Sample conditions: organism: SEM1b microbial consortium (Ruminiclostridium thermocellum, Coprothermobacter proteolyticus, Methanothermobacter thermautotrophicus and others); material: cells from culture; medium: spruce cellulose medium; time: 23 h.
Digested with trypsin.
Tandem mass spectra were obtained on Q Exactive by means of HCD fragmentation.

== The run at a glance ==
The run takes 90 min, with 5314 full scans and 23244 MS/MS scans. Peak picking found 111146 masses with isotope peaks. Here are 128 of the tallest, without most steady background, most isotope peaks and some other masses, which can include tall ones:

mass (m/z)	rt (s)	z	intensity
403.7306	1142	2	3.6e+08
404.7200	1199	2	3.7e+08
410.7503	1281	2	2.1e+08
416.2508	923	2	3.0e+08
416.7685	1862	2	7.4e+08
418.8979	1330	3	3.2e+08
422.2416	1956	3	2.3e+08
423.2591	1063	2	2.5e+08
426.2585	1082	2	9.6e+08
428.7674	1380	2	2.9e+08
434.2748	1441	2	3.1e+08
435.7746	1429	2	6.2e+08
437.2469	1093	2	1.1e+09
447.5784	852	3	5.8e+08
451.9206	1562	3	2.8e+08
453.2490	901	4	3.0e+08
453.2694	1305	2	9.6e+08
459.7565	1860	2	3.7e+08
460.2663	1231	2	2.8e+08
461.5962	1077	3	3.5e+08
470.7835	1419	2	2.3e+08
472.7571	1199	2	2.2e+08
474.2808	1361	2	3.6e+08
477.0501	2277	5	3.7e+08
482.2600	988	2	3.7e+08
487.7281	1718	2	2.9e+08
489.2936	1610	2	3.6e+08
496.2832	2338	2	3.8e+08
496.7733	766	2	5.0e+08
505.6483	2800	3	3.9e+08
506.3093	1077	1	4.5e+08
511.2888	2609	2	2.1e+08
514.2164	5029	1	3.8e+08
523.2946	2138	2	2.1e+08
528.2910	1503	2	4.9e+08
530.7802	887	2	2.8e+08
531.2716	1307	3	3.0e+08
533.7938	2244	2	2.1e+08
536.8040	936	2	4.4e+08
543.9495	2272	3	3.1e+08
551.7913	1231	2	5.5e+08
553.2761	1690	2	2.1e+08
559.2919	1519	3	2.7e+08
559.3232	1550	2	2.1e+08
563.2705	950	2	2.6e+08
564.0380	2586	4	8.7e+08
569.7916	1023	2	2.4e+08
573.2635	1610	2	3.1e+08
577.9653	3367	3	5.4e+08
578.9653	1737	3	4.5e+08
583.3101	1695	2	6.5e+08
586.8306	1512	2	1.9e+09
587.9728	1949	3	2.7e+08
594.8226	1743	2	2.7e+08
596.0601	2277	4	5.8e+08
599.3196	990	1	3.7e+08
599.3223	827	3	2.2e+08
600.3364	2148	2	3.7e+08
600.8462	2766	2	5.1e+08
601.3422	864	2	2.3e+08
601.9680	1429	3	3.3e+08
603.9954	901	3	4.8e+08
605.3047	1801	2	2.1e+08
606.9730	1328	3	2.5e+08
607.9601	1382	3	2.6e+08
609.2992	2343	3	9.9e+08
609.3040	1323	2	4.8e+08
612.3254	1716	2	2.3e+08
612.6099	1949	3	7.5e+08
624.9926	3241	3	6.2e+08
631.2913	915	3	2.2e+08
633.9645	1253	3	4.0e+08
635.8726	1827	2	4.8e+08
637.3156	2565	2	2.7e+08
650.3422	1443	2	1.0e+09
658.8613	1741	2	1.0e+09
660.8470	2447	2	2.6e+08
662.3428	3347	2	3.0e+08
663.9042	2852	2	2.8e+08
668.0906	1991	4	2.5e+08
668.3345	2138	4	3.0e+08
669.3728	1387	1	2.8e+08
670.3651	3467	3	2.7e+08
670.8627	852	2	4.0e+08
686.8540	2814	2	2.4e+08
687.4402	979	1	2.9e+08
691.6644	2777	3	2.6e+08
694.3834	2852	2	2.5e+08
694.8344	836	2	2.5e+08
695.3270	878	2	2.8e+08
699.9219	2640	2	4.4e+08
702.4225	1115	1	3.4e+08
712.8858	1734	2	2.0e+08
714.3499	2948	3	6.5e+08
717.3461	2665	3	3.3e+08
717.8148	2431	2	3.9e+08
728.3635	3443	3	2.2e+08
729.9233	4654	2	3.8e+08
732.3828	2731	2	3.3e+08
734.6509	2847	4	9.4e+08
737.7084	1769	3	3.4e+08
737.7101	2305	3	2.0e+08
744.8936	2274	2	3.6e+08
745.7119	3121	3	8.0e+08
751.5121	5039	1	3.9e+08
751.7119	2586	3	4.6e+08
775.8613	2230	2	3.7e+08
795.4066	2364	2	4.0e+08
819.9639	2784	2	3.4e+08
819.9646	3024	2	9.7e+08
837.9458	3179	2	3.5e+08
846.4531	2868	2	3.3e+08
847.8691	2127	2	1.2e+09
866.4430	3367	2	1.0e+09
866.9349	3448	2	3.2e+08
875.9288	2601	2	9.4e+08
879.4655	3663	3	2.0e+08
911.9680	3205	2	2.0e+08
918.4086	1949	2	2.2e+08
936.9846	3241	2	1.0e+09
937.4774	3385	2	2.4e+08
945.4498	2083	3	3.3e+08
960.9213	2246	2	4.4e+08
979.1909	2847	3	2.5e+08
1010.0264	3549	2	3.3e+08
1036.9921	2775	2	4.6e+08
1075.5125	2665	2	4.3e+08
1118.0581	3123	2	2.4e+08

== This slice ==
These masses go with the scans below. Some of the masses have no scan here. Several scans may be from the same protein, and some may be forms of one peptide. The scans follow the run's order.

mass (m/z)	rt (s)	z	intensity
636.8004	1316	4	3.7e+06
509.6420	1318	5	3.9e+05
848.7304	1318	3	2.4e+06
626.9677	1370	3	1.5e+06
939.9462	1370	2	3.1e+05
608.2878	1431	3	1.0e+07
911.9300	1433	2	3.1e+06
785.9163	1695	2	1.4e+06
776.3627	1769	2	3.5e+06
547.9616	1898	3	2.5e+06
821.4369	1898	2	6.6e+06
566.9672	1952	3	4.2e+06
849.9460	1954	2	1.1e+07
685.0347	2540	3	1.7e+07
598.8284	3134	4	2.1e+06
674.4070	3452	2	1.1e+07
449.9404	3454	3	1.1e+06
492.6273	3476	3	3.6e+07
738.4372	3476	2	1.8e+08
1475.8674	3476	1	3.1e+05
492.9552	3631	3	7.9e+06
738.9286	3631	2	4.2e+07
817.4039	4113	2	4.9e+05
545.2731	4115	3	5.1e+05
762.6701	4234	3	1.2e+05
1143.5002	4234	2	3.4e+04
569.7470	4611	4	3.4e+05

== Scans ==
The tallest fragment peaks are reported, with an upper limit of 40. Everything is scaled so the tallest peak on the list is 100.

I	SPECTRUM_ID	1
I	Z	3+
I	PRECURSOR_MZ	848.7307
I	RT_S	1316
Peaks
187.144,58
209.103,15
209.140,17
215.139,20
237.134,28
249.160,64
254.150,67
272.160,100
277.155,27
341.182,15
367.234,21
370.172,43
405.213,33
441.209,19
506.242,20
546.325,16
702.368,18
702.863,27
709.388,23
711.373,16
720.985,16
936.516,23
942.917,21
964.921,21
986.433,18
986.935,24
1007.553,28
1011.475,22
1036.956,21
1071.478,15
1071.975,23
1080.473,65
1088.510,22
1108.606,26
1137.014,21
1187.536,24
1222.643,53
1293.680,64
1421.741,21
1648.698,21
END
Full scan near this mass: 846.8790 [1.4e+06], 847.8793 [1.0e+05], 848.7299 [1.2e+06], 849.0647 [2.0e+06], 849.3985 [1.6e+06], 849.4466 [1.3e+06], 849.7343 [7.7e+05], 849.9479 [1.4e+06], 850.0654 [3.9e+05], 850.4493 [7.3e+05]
Peak assignments:
187.144: int. IT-28
209.103: int. AH
209.140: int. HV-28
215.139: int. IT
237.134: int. HV
254.150: b3-18
272.160: b3
367.234: b4-18
370.172: y3
441.209: y4
506.242: y8^2
942.917: y15^2
986.433: y16^2
986.935: y16^2 isotope
1011.475: y8
1036.956: y17^2
1080.473: y18^2
1137.014: y19^2
1187.536: y20^2
1648.698: y13
Potential peptides:
1. GITISTSHVEYETDNRHYAHVD 0.90
Source protein: Elongation factor Tu (tuf, A3DJ00, Acetivibrio thermocellus)

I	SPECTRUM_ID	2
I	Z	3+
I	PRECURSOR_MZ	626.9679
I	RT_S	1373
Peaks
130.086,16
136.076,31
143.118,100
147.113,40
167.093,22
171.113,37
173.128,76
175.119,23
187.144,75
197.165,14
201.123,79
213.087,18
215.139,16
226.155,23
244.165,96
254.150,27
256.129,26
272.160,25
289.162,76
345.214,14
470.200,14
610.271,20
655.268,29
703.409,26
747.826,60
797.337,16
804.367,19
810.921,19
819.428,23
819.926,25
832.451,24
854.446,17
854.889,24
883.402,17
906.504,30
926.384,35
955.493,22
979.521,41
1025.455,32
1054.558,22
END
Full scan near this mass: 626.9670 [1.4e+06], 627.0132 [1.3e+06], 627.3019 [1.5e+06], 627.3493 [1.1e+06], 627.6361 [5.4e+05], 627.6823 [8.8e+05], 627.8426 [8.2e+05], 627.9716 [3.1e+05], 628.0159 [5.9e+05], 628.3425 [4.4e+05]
Against scan 1, the neutral mass is about 665.29 Da lighter. Recurring here: scan 1's b3. Shifted by that mass, divided by the ion's charge: that scan's y15^2 to 610.271 (y9^2 here), y18^2 to 747.826 (y12^2 here), y19^2 to 804.367 (y13^2 here), y20^2 to 854.889 (y14^2 here).
Peak assignments:
136.076: imm Y
143.118: a2
171.113: b2
173.128: int. IS-28
175.119: y1
187.144: int. IT-28
201.123: int. IS
215.139: int. IT
244.165: a3
254.150: b3-18
272.160: b3
289.162: y2
470.200: int. STSH(+57.02)
610.271: y9^2
747.826: y12^2
797.337: y6
804.367: y13^2
854.889: y14^2
926.384: y7
1025.455: y8
Potential peptides:
1. GITISTSH(+57.02)VEYETDNR 0.90
Source protein: Elongation factor Tu (tuf, A3DJ00, Acetivibrio thermocellus)

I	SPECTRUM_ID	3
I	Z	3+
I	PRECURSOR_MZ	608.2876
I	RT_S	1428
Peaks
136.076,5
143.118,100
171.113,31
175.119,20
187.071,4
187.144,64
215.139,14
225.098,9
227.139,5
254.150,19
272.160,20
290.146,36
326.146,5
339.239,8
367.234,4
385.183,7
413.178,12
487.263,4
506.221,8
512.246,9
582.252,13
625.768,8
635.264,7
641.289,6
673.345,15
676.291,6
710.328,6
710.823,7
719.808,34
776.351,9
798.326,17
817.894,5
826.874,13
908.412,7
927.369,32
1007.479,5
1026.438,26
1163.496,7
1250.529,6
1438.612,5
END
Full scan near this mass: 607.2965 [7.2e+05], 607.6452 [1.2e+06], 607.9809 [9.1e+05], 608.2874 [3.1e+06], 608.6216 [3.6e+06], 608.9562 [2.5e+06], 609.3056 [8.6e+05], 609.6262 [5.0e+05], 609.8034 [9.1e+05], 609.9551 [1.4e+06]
Against scan 2, this peptide measures about 56.04 Da lighter. The peaks in common include scan 2's b2, b3 and y1. Shifted by that mass, divided by the ion's charge: scan 2's y9^2 to 582.252, y12^2 to 719.808, y13^2 to 776.351, y14^2 to 826.874.
Peak assignments:
136.076: imm Y
143.118: a2
171.113: b2
175.119: y1
187.144: int. IT-28
215.139: int. IT
225.098: int. SH
254.150: b3-18
272.160: b3
290.146: y2
326.146: int. TSH
367.234: b4-18
413.178: int. STSH
506.221: y4
582.252: y9^2
625.768: y10^2
635.264: y5
676.291: y11^2
719.808: y12^2
776.351: y13^2
798.326: y6
826.874: y14^2
927.369: y7
1026.438: y8
1163.496: y9
1250.529: y10
1438.612: y12
Potential peptides:
1. GITISTSHVEYETDN(+0.98)R 0.99
Source protein: Elongation factor Tu (tuf, A3DJ00, Acetivibrio thermocellus)

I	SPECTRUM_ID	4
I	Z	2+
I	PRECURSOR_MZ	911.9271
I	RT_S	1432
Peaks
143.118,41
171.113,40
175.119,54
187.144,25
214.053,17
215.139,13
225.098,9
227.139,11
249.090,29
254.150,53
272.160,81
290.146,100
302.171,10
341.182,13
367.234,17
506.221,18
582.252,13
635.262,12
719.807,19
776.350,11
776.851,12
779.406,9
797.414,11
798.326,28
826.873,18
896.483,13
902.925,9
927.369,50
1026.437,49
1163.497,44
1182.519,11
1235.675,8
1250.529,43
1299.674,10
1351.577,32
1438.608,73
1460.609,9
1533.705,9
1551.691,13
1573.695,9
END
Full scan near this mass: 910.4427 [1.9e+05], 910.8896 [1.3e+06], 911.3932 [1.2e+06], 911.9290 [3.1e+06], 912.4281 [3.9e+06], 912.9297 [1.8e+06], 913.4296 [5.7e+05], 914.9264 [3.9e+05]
Same neutral mass as scan 3, at another charge and at about the same time. Shared peaks include that scan's y8, y9, y9^2, y10, y12, y12^2, y13^2 and y14^2.
Peak assignments:
143.118: a2
171.113: b2
175.119: y1
187.144: int. IT-28
215.139: int. IT
225.098: int. SH
254.150: b3-18
272.160: b3
290.146: y2
302.171: int. TIS
367.234: b4-18
506.221: y4
582.252: y9^2
635.262: y5
719.807: y12^2
776.350: y13^2
776.851: y13^2 isotope
779.406: b8-18
797.414: b8
798.326: y6
826.873: y14^2
896.483: b9
902.925: parent-18^2
927.369: y7
1026.437: y8
1163.497: y9
1250.529: y10
1351.577: y11
1438.608: y12
1533.705: b14
1551.691: y13
Potential peptides:
1. GITISTSHVEYETDN(+0.98)R 0.99
Source protein: Elongation factor Tu (tuf, A3DJ00, Acetivibrio thermocellus)

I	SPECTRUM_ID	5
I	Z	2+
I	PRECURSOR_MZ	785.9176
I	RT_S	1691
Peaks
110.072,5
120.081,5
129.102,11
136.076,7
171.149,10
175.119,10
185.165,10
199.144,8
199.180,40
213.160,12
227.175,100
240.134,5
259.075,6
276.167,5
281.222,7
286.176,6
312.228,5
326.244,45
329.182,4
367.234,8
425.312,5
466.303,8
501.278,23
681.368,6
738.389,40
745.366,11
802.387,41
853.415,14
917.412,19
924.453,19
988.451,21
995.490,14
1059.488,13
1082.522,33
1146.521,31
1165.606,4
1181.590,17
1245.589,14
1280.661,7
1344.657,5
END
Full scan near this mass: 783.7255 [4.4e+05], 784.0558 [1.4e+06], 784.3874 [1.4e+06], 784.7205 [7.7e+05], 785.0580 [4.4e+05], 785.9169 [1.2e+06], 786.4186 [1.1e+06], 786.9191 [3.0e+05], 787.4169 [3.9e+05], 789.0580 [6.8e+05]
Peak assignments:
171.149: int. VV-28
175.119: y1
185.165: int. LV-28
199.144: int. VV
199.180: a2
213.160: int. LV
227.175: b2
276.167: y2
286.176: int. VVS
312.228: int. LVV
326.244: b3
329.182: int. VSAA
425.312: b4
501.278: y4
681.368: y6-64
738.389: y7-64
745.366: y6
802.387: y7
853.415: y8-64
917.412: y8
924.453: y9-64
988.451: y9
995.490: y10-64
1059.488: y10
1082.522: y11-64
1146.521: y11
1181.590: y12-64
1245.589: y12
1280.661: y13-64
1344.657: y13
Potential peptides:
1. ILVVSAADGPM(+15.99)PQTR 0.95
Source protein: Elongation factor Tu (tuf, A3DJ00, Acetivibrio thermocellus)

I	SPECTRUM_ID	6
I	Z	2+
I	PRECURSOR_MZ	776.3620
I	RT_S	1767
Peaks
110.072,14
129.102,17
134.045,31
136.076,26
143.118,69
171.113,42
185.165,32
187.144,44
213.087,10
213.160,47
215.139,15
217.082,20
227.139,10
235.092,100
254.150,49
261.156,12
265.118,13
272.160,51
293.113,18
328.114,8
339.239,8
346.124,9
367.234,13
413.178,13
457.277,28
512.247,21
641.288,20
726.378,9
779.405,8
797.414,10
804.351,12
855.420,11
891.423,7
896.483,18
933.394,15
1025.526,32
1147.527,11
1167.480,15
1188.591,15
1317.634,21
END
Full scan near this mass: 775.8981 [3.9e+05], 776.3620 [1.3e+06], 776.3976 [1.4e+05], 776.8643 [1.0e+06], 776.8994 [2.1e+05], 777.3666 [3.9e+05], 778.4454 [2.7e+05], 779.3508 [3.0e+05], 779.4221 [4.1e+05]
Compared with scan 4, the neutral mass is about 271.13 Da lighter. The peaks in common include that scan's b2, b3, b8 and b9. Moved by the same mass: that scan's y4 to 235.092 (y2 here), y12 to 1167.480 (y10 here).
Peak assignments:
110.072: imm H
134.045: y1
136.076: imm Y
143.118: a2
171.113: b2
187.144: int. IT-28
215.139: int. IT
217.082: y2-18
235.092: y2
254.150: b3-18
265.118: int. EY-28
272.160: b3
293.113: int. EY
346.124: y3-18
367.234: b4-18
413.178: int. STSH
779.405: b8-18
797.414: b8
896.483: b9
1025.526: b10
1167.480: y10
1188.591: b11
1317.634: b12
Potential peptides:
1. GITISTSHVEYETD 0.99
Source protein: Elongation factor Tu (tuf, A3DJ00, Acetivibrio thermocellus)

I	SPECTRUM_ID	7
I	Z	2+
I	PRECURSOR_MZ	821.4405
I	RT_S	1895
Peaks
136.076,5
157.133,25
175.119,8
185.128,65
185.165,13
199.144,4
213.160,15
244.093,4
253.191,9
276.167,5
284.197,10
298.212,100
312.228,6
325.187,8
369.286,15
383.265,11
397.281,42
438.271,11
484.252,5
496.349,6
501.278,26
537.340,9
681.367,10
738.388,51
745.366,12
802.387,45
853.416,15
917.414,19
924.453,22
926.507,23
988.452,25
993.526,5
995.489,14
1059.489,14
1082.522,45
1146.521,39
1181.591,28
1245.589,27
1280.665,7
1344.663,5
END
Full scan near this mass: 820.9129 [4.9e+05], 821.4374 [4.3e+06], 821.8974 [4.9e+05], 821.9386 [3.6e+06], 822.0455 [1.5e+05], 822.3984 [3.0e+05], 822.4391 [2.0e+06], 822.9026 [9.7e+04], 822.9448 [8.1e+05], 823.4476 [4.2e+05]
Relative to scan 5, the neutral mass is about 71.05 Da heavier. Recurring here: that scan's y6, y7, y8, y9, y10, y11, y12 and y13. Moved by the same mass: that scan's b2 to 298.212 (b3 here), b3 to 397.281 (b4 here), b4 to 496.349 (b5 here).
Peak assignments:
157.133: a2
175.119: y1
185.128: b2
185.165: int. LV-28
199.144: int. VV
213.160: int. LV
244.093: int. ADG
276.167: y2
298.212: b3
312.228: int. LVV
369.286: a4
397.281: b4
484.252: y4-17
496.349: b5
501.278: y4
681.367: y6-64
738.388: y7-64
745.366: y6
802.387: y7
853.416: y8-64
917.414: y8
924.453: y9-64
988.452: y9
995.489: y10-64
1059.489: y10
1082.522: y11-64
1146.521: y11
1181.591: y12-64
1245.589: y12
1280.665: y13-64
1344.663: y13
Potential peptides:
1. AILVVSAADGPM(+15.99)PQTR 0.95
Source protein: Elongation factor Tu (tuf, A3DJ00, Acetivibrio thermocellus)

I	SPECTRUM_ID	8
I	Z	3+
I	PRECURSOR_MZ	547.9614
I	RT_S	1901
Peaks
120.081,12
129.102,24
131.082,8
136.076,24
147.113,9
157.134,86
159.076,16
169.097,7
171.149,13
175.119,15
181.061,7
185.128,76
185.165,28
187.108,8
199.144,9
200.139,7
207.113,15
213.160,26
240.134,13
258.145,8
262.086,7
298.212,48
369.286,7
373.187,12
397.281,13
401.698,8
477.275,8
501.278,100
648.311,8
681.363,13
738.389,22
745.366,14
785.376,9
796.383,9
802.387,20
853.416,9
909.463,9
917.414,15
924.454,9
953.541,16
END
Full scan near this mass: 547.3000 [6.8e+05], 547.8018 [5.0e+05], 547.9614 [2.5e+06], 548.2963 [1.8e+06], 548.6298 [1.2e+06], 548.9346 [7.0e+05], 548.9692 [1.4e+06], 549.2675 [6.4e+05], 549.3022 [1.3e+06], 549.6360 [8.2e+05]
The same neutral mass as scan 7, in a different charge state and at about the same time. The peaks in common include that scan's b2, b3, b4, y1, y4, y6, y7 and y8.
Peak assignments:
131.082: int. SA-28
157.134: a2
159.076: int. SA
169.097: int. VS-18
171.149: int. VV-28
175.119: y1
185.128: b2
185.165: int. LV-28
187.108: int. VS
199.144: int. VV
213.160: int. LV
240.134: int. VSA-18
258.145: int. VSA
298.212: b3
369.286: a4
373.187: y6^2
397.281: b4
401.698: y7^2
501.278: y4
648.311: y5
681.363: y6-64
738.389: y7-64
745.366: y6
802.387: y7
853.416: y8-64
917.414: y8
924.454: y9-64
Potential peptides:
1. AILVVSAADGPM(+15.99)PQTR 0.99
Source protein: Elongation factor Tu (tuf, A3DJ00, Acetivibrio thermocellus)

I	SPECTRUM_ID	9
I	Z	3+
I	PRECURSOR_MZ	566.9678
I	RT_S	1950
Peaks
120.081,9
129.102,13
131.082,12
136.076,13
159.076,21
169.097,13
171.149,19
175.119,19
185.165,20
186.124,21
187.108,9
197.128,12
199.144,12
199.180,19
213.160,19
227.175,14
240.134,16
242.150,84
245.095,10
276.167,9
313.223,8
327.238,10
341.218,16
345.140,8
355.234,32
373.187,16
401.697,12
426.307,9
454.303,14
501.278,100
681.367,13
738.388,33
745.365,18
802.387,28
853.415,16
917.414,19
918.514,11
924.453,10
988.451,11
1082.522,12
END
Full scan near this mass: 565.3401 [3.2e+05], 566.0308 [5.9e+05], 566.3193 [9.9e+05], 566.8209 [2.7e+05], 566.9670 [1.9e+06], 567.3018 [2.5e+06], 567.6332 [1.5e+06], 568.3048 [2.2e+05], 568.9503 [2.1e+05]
Compared with scan 7, this peptide measures about 57.02 Da heavier. Shared peaks include that scan's y1, y2, y4, y6, y7, y8 and y9. Moved by the same mass: scan 7's b2 to 242.150 (b3 here), b3 to 355.234 (b4 here), b4 to 454.303 (b5 here).
Peak assignments:
131.082: int. SA-28
159.076: int. SA
169.097: int. VS-18
171.149: int. VV-28
175.119: y1
185.165: int. LV-28
187.108: int. VS
199.144: int. VV
199.180: int. IL-28
213.160: int. LV
227.175: int. IL
242.150: b3
245.095: int. PM(+15.99)
276.167: y2
327.238: a4
345.140: int. SAAD
355.234: b4
373.187: y6^2
401.697: y7^2
426.307: a5
454.303: b5
501.278: y4
681.367: y6-64
738.388: y7-64
745.365: y6
802.387: y7
853.415: y8-64
917.414: y8
924.453: y9-64
988.451: y9
1082.522: y11-64
Potential peptides:
1. GAILVVSAADGPM(+15.99)PQTR 0.95
Source protein: Elongation factor Tu (tuf, A3DJ00, Acetivibrio thermocellus)

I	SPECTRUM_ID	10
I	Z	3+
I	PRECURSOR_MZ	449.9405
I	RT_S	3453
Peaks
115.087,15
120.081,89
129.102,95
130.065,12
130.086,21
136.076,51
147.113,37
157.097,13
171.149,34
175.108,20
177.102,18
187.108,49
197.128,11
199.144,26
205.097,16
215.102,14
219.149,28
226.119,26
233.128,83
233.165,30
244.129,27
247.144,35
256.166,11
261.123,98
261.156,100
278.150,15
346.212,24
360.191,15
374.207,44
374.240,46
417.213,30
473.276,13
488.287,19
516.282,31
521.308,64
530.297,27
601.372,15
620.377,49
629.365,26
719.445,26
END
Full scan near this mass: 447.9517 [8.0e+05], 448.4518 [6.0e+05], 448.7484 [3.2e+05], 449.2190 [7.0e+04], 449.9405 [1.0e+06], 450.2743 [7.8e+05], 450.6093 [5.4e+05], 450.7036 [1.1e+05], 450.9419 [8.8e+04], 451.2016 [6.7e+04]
Peak assignments:
120.081: imm F
129.102: a2
130.086: y1-17
136.076: imm Y
147.113: y1
157.097: b2
171.149: int. VV-28
197.128: int. VP
199.144: int. VV
219.149: int. VF-28
233.128: int. PY-28
244.129: y2-17
247.144: int. VF
256.166: b3
261.123: int. PY
261.156: y2
346.212: int. VVF
360.191: int. VPY
374.207: int. PYI
374.240: y3
417.213: int. GVPY
473.276: int. VPYI
488.287: a5
516.282: b5
521.308: y4
601.372: a6
620.377: y5
629.365: b6
719.445: y6
Potential peptides:
1. VGVPYIVVFLNK 0.99
Source protein: Elongation factor Tu (tuf, A3DJ00, Acetivibrio thermocellus)

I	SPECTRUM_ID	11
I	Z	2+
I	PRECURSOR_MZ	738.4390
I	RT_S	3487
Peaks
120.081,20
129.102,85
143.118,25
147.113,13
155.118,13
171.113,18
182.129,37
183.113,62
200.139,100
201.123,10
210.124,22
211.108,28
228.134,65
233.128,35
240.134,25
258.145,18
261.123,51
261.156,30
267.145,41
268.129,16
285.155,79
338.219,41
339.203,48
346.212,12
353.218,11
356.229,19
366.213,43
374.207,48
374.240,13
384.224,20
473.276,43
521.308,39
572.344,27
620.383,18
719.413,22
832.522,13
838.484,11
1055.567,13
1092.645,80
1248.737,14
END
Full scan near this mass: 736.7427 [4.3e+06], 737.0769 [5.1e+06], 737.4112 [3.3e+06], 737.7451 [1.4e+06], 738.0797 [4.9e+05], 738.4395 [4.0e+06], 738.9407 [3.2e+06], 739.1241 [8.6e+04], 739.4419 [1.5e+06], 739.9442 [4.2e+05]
Compared with scan 10, the neutral mass is about 128.06 Da heavier. Recurring here: that scan's y1, y2, y3, y4 and y5. Moved by the same mass: that scan's b2 to 285.155 (b3 here), b3 to 384.224 (b4 here).
Peak assignments:
120.081: imm F
129.102: y1-18
147.113: y1
200.139: a2
210.124: b2-18
211.108: b2-17
228.134: b2
233.128: int. PY-28
261.123: int. PY
261.156: y2
267.145: b3-18
268.129: b3-17
285.155: b3
346.212: int. VVF
353.218: int. VGVP
356.229: y3-18
366.213: b4-18
374.207: int. PYI
374.240: y3
384.224: b4
473.276: int. VPYI
521.308: y4
572.344: int. PYIVV
620.383: y5
719.413: int. PYIVVF
832.522: y7
838.484: b8-18
1092.645: y9
1248.737: y11
Potential peptides:
1. QVGVPYIVVFLNK 0.99
Source protein: Elongation factor Tu (tuf, A3DJ00, Acetivibrio thermocellus)

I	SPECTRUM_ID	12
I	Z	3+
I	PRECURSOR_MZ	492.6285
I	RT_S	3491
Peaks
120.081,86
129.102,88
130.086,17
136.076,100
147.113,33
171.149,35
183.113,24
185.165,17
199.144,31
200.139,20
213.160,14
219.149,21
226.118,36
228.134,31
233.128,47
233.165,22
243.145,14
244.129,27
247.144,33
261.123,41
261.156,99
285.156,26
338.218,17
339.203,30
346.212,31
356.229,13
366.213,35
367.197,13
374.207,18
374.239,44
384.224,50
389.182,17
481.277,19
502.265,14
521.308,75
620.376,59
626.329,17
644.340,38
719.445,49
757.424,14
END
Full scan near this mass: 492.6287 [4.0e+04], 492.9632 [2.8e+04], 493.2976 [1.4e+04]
Same neutral mass as scan 11, at another charge and at about the same time. Recurring here: that scan's b2, b3, b4, y1, y2, y3, y4 and y5.
Peak assignments:
120.081: imm F
129.102: y1-18
130.086: y1-17
136.076: imm Y
147.113: y1
171.149: int. VV-28
185.165: int. IV-28
199.144: int. VV
200.139: a2
213.160: int. IV
219.149: int. VF-28
228.134: b2
233.128: int. PY-28
243.145: y2-18
244.129: y2-17
247.144: int. VF
261.123: int. PY
261.156: y2
285.156: b3
346.212: int. VVF
356.229: y3-18
366.213: b4-18
367.197: b4-17
374.207: int. PYI
374.239: y3
384.224: b4
481.277: b5
521.308: y4
620.376: y5
626.329: b6-18
644.340: b6
719.445: y6
757.424: b7
Potential peptides:
1. QVGVPYIVVFLNK 0.99
Source protein: Elongation factor Tu (tuf, A3DJ00, Acetivibrio thermocellus)

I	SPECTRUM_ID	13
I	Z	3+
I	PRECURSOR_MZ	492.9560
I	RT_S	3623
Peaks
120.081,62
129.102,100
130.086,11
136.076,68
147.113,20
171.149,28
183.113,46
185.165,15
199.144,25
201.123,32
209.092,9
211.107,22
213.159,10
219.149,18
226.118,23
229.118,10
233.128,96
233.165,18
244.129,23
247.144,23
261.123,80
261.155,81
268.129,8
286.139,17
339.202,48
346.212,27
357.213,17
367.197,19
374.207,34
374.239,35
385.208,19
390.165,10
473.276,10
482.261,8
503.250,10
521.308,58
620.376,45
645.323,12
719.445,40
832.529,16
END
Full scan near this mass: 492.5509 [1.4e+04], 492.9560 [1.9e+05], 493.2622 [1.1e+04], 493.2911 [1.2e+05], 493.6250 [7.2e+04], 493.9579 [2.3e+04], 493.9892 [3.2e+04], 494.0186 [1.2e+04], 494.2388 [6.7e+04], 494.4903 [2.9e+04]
Against scan 12, this peptide measures about 0.98 Da heavier. Shared peaks include that scan's y1, y2, y3, y4, y5 and y6. Moved by the same mass: scan 12's b2 to 229.118, b3 to 286.139, b4 to 385.208, b5 to 482.261, b6 to 645.323.
Peak assignments:
120.081: imm F
129.102: y1-18
130.086: y1-17
136.076: imm Y
147.113: y1
171.149: int. VV-28
185.165: int. IV-28
199.144: int. VV
201.123: a2
211.107: b2-18
213.159: int. IV
219.149: int. VF-28
229.118: b2
233.128: int. PY-28
244.129: y2-17
247.144: int. VF
261.123: int. PY
261.155: y2
268.129: b3-18
286.139: b3
346.212: int. VVF
357.213: y3-17
367.197: b4-18
374.207: int. PYI
374.239: y3
385.208: b4
473.276: int. VPYI
482.261: b5
521.308: y4
620.376: y5
645.323: b6
719.445: y6
832.529: y7
Potential peptides:
1. Q(+0.98)VGVPYIVVFLNK 0.98
Source protein: Elongation factor Tu (tuf, A3DJ00, Acetivibrio thermocellus)

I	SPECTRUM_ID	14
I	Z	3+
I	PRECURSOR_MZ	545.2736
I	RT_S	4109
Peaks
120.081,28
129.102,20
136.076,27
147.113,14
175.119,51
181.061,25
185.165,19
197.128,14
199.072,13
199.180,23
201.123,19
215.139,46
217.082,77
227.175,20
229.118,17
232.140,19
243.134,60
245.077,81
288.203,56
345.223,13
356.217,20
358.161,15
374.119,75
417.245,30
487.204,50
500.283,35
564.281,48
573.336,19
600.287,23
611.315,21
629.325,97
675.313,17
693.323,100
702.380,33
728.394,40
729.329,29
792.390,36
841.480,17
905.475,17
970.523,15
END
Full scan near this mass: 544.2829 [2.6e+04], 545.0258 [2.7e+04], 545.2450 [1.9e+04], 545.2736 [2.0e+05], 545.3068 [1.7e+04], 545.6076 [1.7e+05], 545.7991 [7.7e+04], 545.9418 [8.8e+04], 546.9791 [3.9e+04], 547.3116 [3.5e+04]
Peak assignments:
175.119: y1
199.180: int. LL-28
201.123: int. VE-28
215.139: int. EL-28
217.082: a2
227.175: int. LL
229.118: int. VE
243.134: int. EL
245.077: b2
288.203: y2
356.217: int. ELL
374.119: b3
417.245: y3
487.204: b4
500.283: y4-64
564.281: y4
600.287: b5
629.325: y5-64
675.313: y5-18
693.323: y5
728.394: y6-64
729.329: b6
792.390: y6
841.480: y7-64
905.475: y7
970.523: y8-64
Potential peptides:
1. DEELLELVEM(+15.99)EIR 0.99
Source protein: Elongation factor Tu (tuf, A3DJ00, Acetivibrio thermocellus)

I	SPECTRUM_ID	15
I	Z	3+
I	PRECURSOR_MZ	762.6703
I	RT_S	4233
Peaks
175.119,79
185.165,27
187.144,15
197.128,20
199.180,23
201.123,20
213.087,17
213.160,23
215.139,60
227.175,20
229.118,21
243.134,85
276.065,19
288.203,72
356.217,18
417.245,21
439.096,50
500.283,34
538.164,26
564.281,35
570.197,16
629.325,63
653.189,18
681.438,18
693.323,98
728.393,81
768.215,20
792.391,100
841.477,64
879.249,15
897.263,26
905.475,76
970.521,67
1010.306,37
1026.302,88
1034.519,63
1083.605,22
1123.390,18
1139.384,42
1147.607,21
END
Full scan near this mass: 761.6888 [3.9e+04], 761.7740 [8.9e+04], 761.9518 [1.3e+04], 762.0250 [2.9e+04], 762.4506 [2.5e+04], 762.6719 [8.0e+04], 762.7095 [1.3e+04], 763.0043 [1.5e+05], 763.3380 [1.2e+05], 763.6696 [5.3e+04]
Relative to scan 14, this peptide measures about 652.19 Da heavier. The peaks in common include that scan's y1, y2, y3, y4, y5, y6 and y7. Shifted by that mass: that scan's b2 to 897.263 (b7 here), b3 to 1026.302 (b8 here), b4 to 1139.384 (b9 here).
Peak assignments:
175.119: y1
185.165: int. LV-28
199.180: int. LL-28
201.123: int. VE-28
213.160: int. LV
215.139: int. EL-28
227.175: int. LL
229.118: int. VE
243.134: int. EL
276.065: b2
288.203: y2
356.217: int. ELL
417.245: y3
439.096: b3
500.283: y4-64
538.164: b4
564.281: y4
629.325: y5-64
653.189: b5
693.323: y5
728.393: y6-64
768.215: b6
792.391: y6
841.477: y7-64
879.249: b7-18
897.263: b7
905.475: y7
970.521: y8-64
1026.302: b8
1034.519: y8
1083.605: y9-64
1139.384: b9
1147.607: y9
Potential peptides:
1. C(+57.02)DM(+31.99)VDDEELLELVEM(+15.99)EIR 0.90
Source protein: Elongation factor Tu (tuf, A3DJ00, Acetivibrio thermocellus)

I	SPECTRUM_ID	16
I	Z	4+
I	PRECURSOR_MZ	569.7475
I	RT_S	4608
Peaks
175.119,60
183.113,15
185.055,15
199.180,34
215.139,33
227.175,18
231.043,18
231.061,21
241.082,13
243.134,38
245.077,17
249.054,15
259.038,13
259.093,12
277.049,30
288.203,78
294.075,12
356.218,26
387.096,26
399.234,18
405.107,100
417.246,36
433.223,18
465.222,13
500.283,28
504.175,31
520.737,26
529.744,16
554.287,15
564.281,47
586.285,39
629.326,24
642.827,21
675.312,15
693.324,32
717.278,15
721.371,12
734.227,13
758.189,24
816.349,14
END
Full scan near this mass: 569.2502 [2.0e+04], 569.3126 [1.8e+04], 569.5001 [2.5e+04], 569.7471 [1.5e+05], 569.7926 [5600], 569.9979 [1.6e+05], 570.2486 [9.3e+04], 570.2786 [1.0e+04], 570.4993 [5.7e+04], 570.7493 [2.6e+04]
Peak assignments:
175.119: y1
288.203: y2
356.218: int. ELL
399.234: y3-18
417.246: y3
500.283: y4-64
529.744: y17^4
564.281: y4
629.326: y5-64
675.312: y5-18
693.324: y5
Potential peptides:
1. C(+57.02)DMVDDEELLELVEM(+15.99)EIR + a sodium ion in place of a proton (+21.982 Da) (site open) 0.40
2. other 0.60
Source protein: Elongation factor Tu (tuf, A3DJ00, Acetivibrio thermocellus), if the peptide is right

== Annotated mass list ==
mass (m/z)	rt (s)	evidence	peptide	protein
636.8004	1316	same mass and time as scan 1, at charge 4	GITISTSHVEYETDNRHYAHVD	tuf
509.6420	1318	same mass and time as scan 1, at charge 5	GITISTSHVEYETDNRHYAHVD	tuf
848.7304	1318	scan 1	GITISTSHVEYETDNRHYAHVD	tuf
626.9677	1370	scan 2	GITISTSH(+57.02)VEYETDNR	tuf
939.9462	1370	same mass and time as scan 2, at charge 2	GITISTSH(+57.02)VEYETDNR	tuf
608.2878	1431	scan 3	GITISTSHVEYETDN(+0.98)R	tuf
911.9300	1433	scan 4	GITISTSHVEYETDN(+0.98)R	tuf
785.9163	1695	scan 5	ILVVSAADGPM(+15.99)PQTR	tuf
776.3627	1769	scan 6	GITISTSHVEYETD	tuf
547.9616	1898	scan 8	AILVVSAADGPM(+15.99)PQTR	tuf
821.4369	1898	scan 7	AILVVSAADGPM(+15.99)PQTR	tuf
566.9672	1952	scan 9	GAILVVSAADGPM(+15.99)PQTR	tuf
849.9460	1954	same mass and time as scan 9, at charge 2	GAILVVSAADGPM(+15.99)PQTR	tuf
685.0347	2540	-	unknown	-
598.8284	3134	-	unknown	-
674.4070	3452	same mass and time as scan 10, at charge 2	VGVPYIVVFLNK	tuf
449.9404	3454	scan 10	VGVPYIVVFLNK	tuf
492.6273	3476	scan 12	QVGVPYIVVFLNK	tuf
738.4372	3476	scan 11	QVGVPYIVVFLNK	tuf
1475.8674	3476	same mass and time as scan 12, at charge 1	QVGVPYIVVFLNK	tuf
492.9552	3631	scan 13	Q(+0.98)VGVPYIVVFLNK	tuf
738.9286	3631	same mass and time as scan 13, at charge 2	Q(+0.98)VGVPYIVVFLNK	tuf
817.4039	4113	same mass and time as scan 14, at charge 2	DEELLELVEM(+15.99)EIR	tuf
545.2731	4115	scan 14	DEELLELVEM(+15.99)EIR	tuf
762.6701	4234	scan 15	C(+57.02)DM(+31.99)VDDEELLELVEM(+15.99)EIR	tuf
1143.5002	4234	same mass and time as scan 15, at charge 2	C(+57.02)DM(+31.99)VDDEELLELVEM(+15.99)EIR	tuf
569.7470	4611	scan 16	C(+57.02)DMVDDEELLELVEM(+15.99)EIR and a sodium ion in place of a proton (+21.982 Da), position not fixed by the fragments (only a guess)	tuf, if the peptide is right

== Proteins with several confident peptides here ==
- Scans 1, 2, 3, 4, 5, 6, 7, 8, 9, 10, 11, 12, 13, 14 and 15: 10 peptides of Elongation factor Tu (tuf, A3DJ00, Acetivibrio thermocellus). These scans cover residues 60-81, 101-117 and 125-155 of its 400 residues. Scan 16 may belong here too.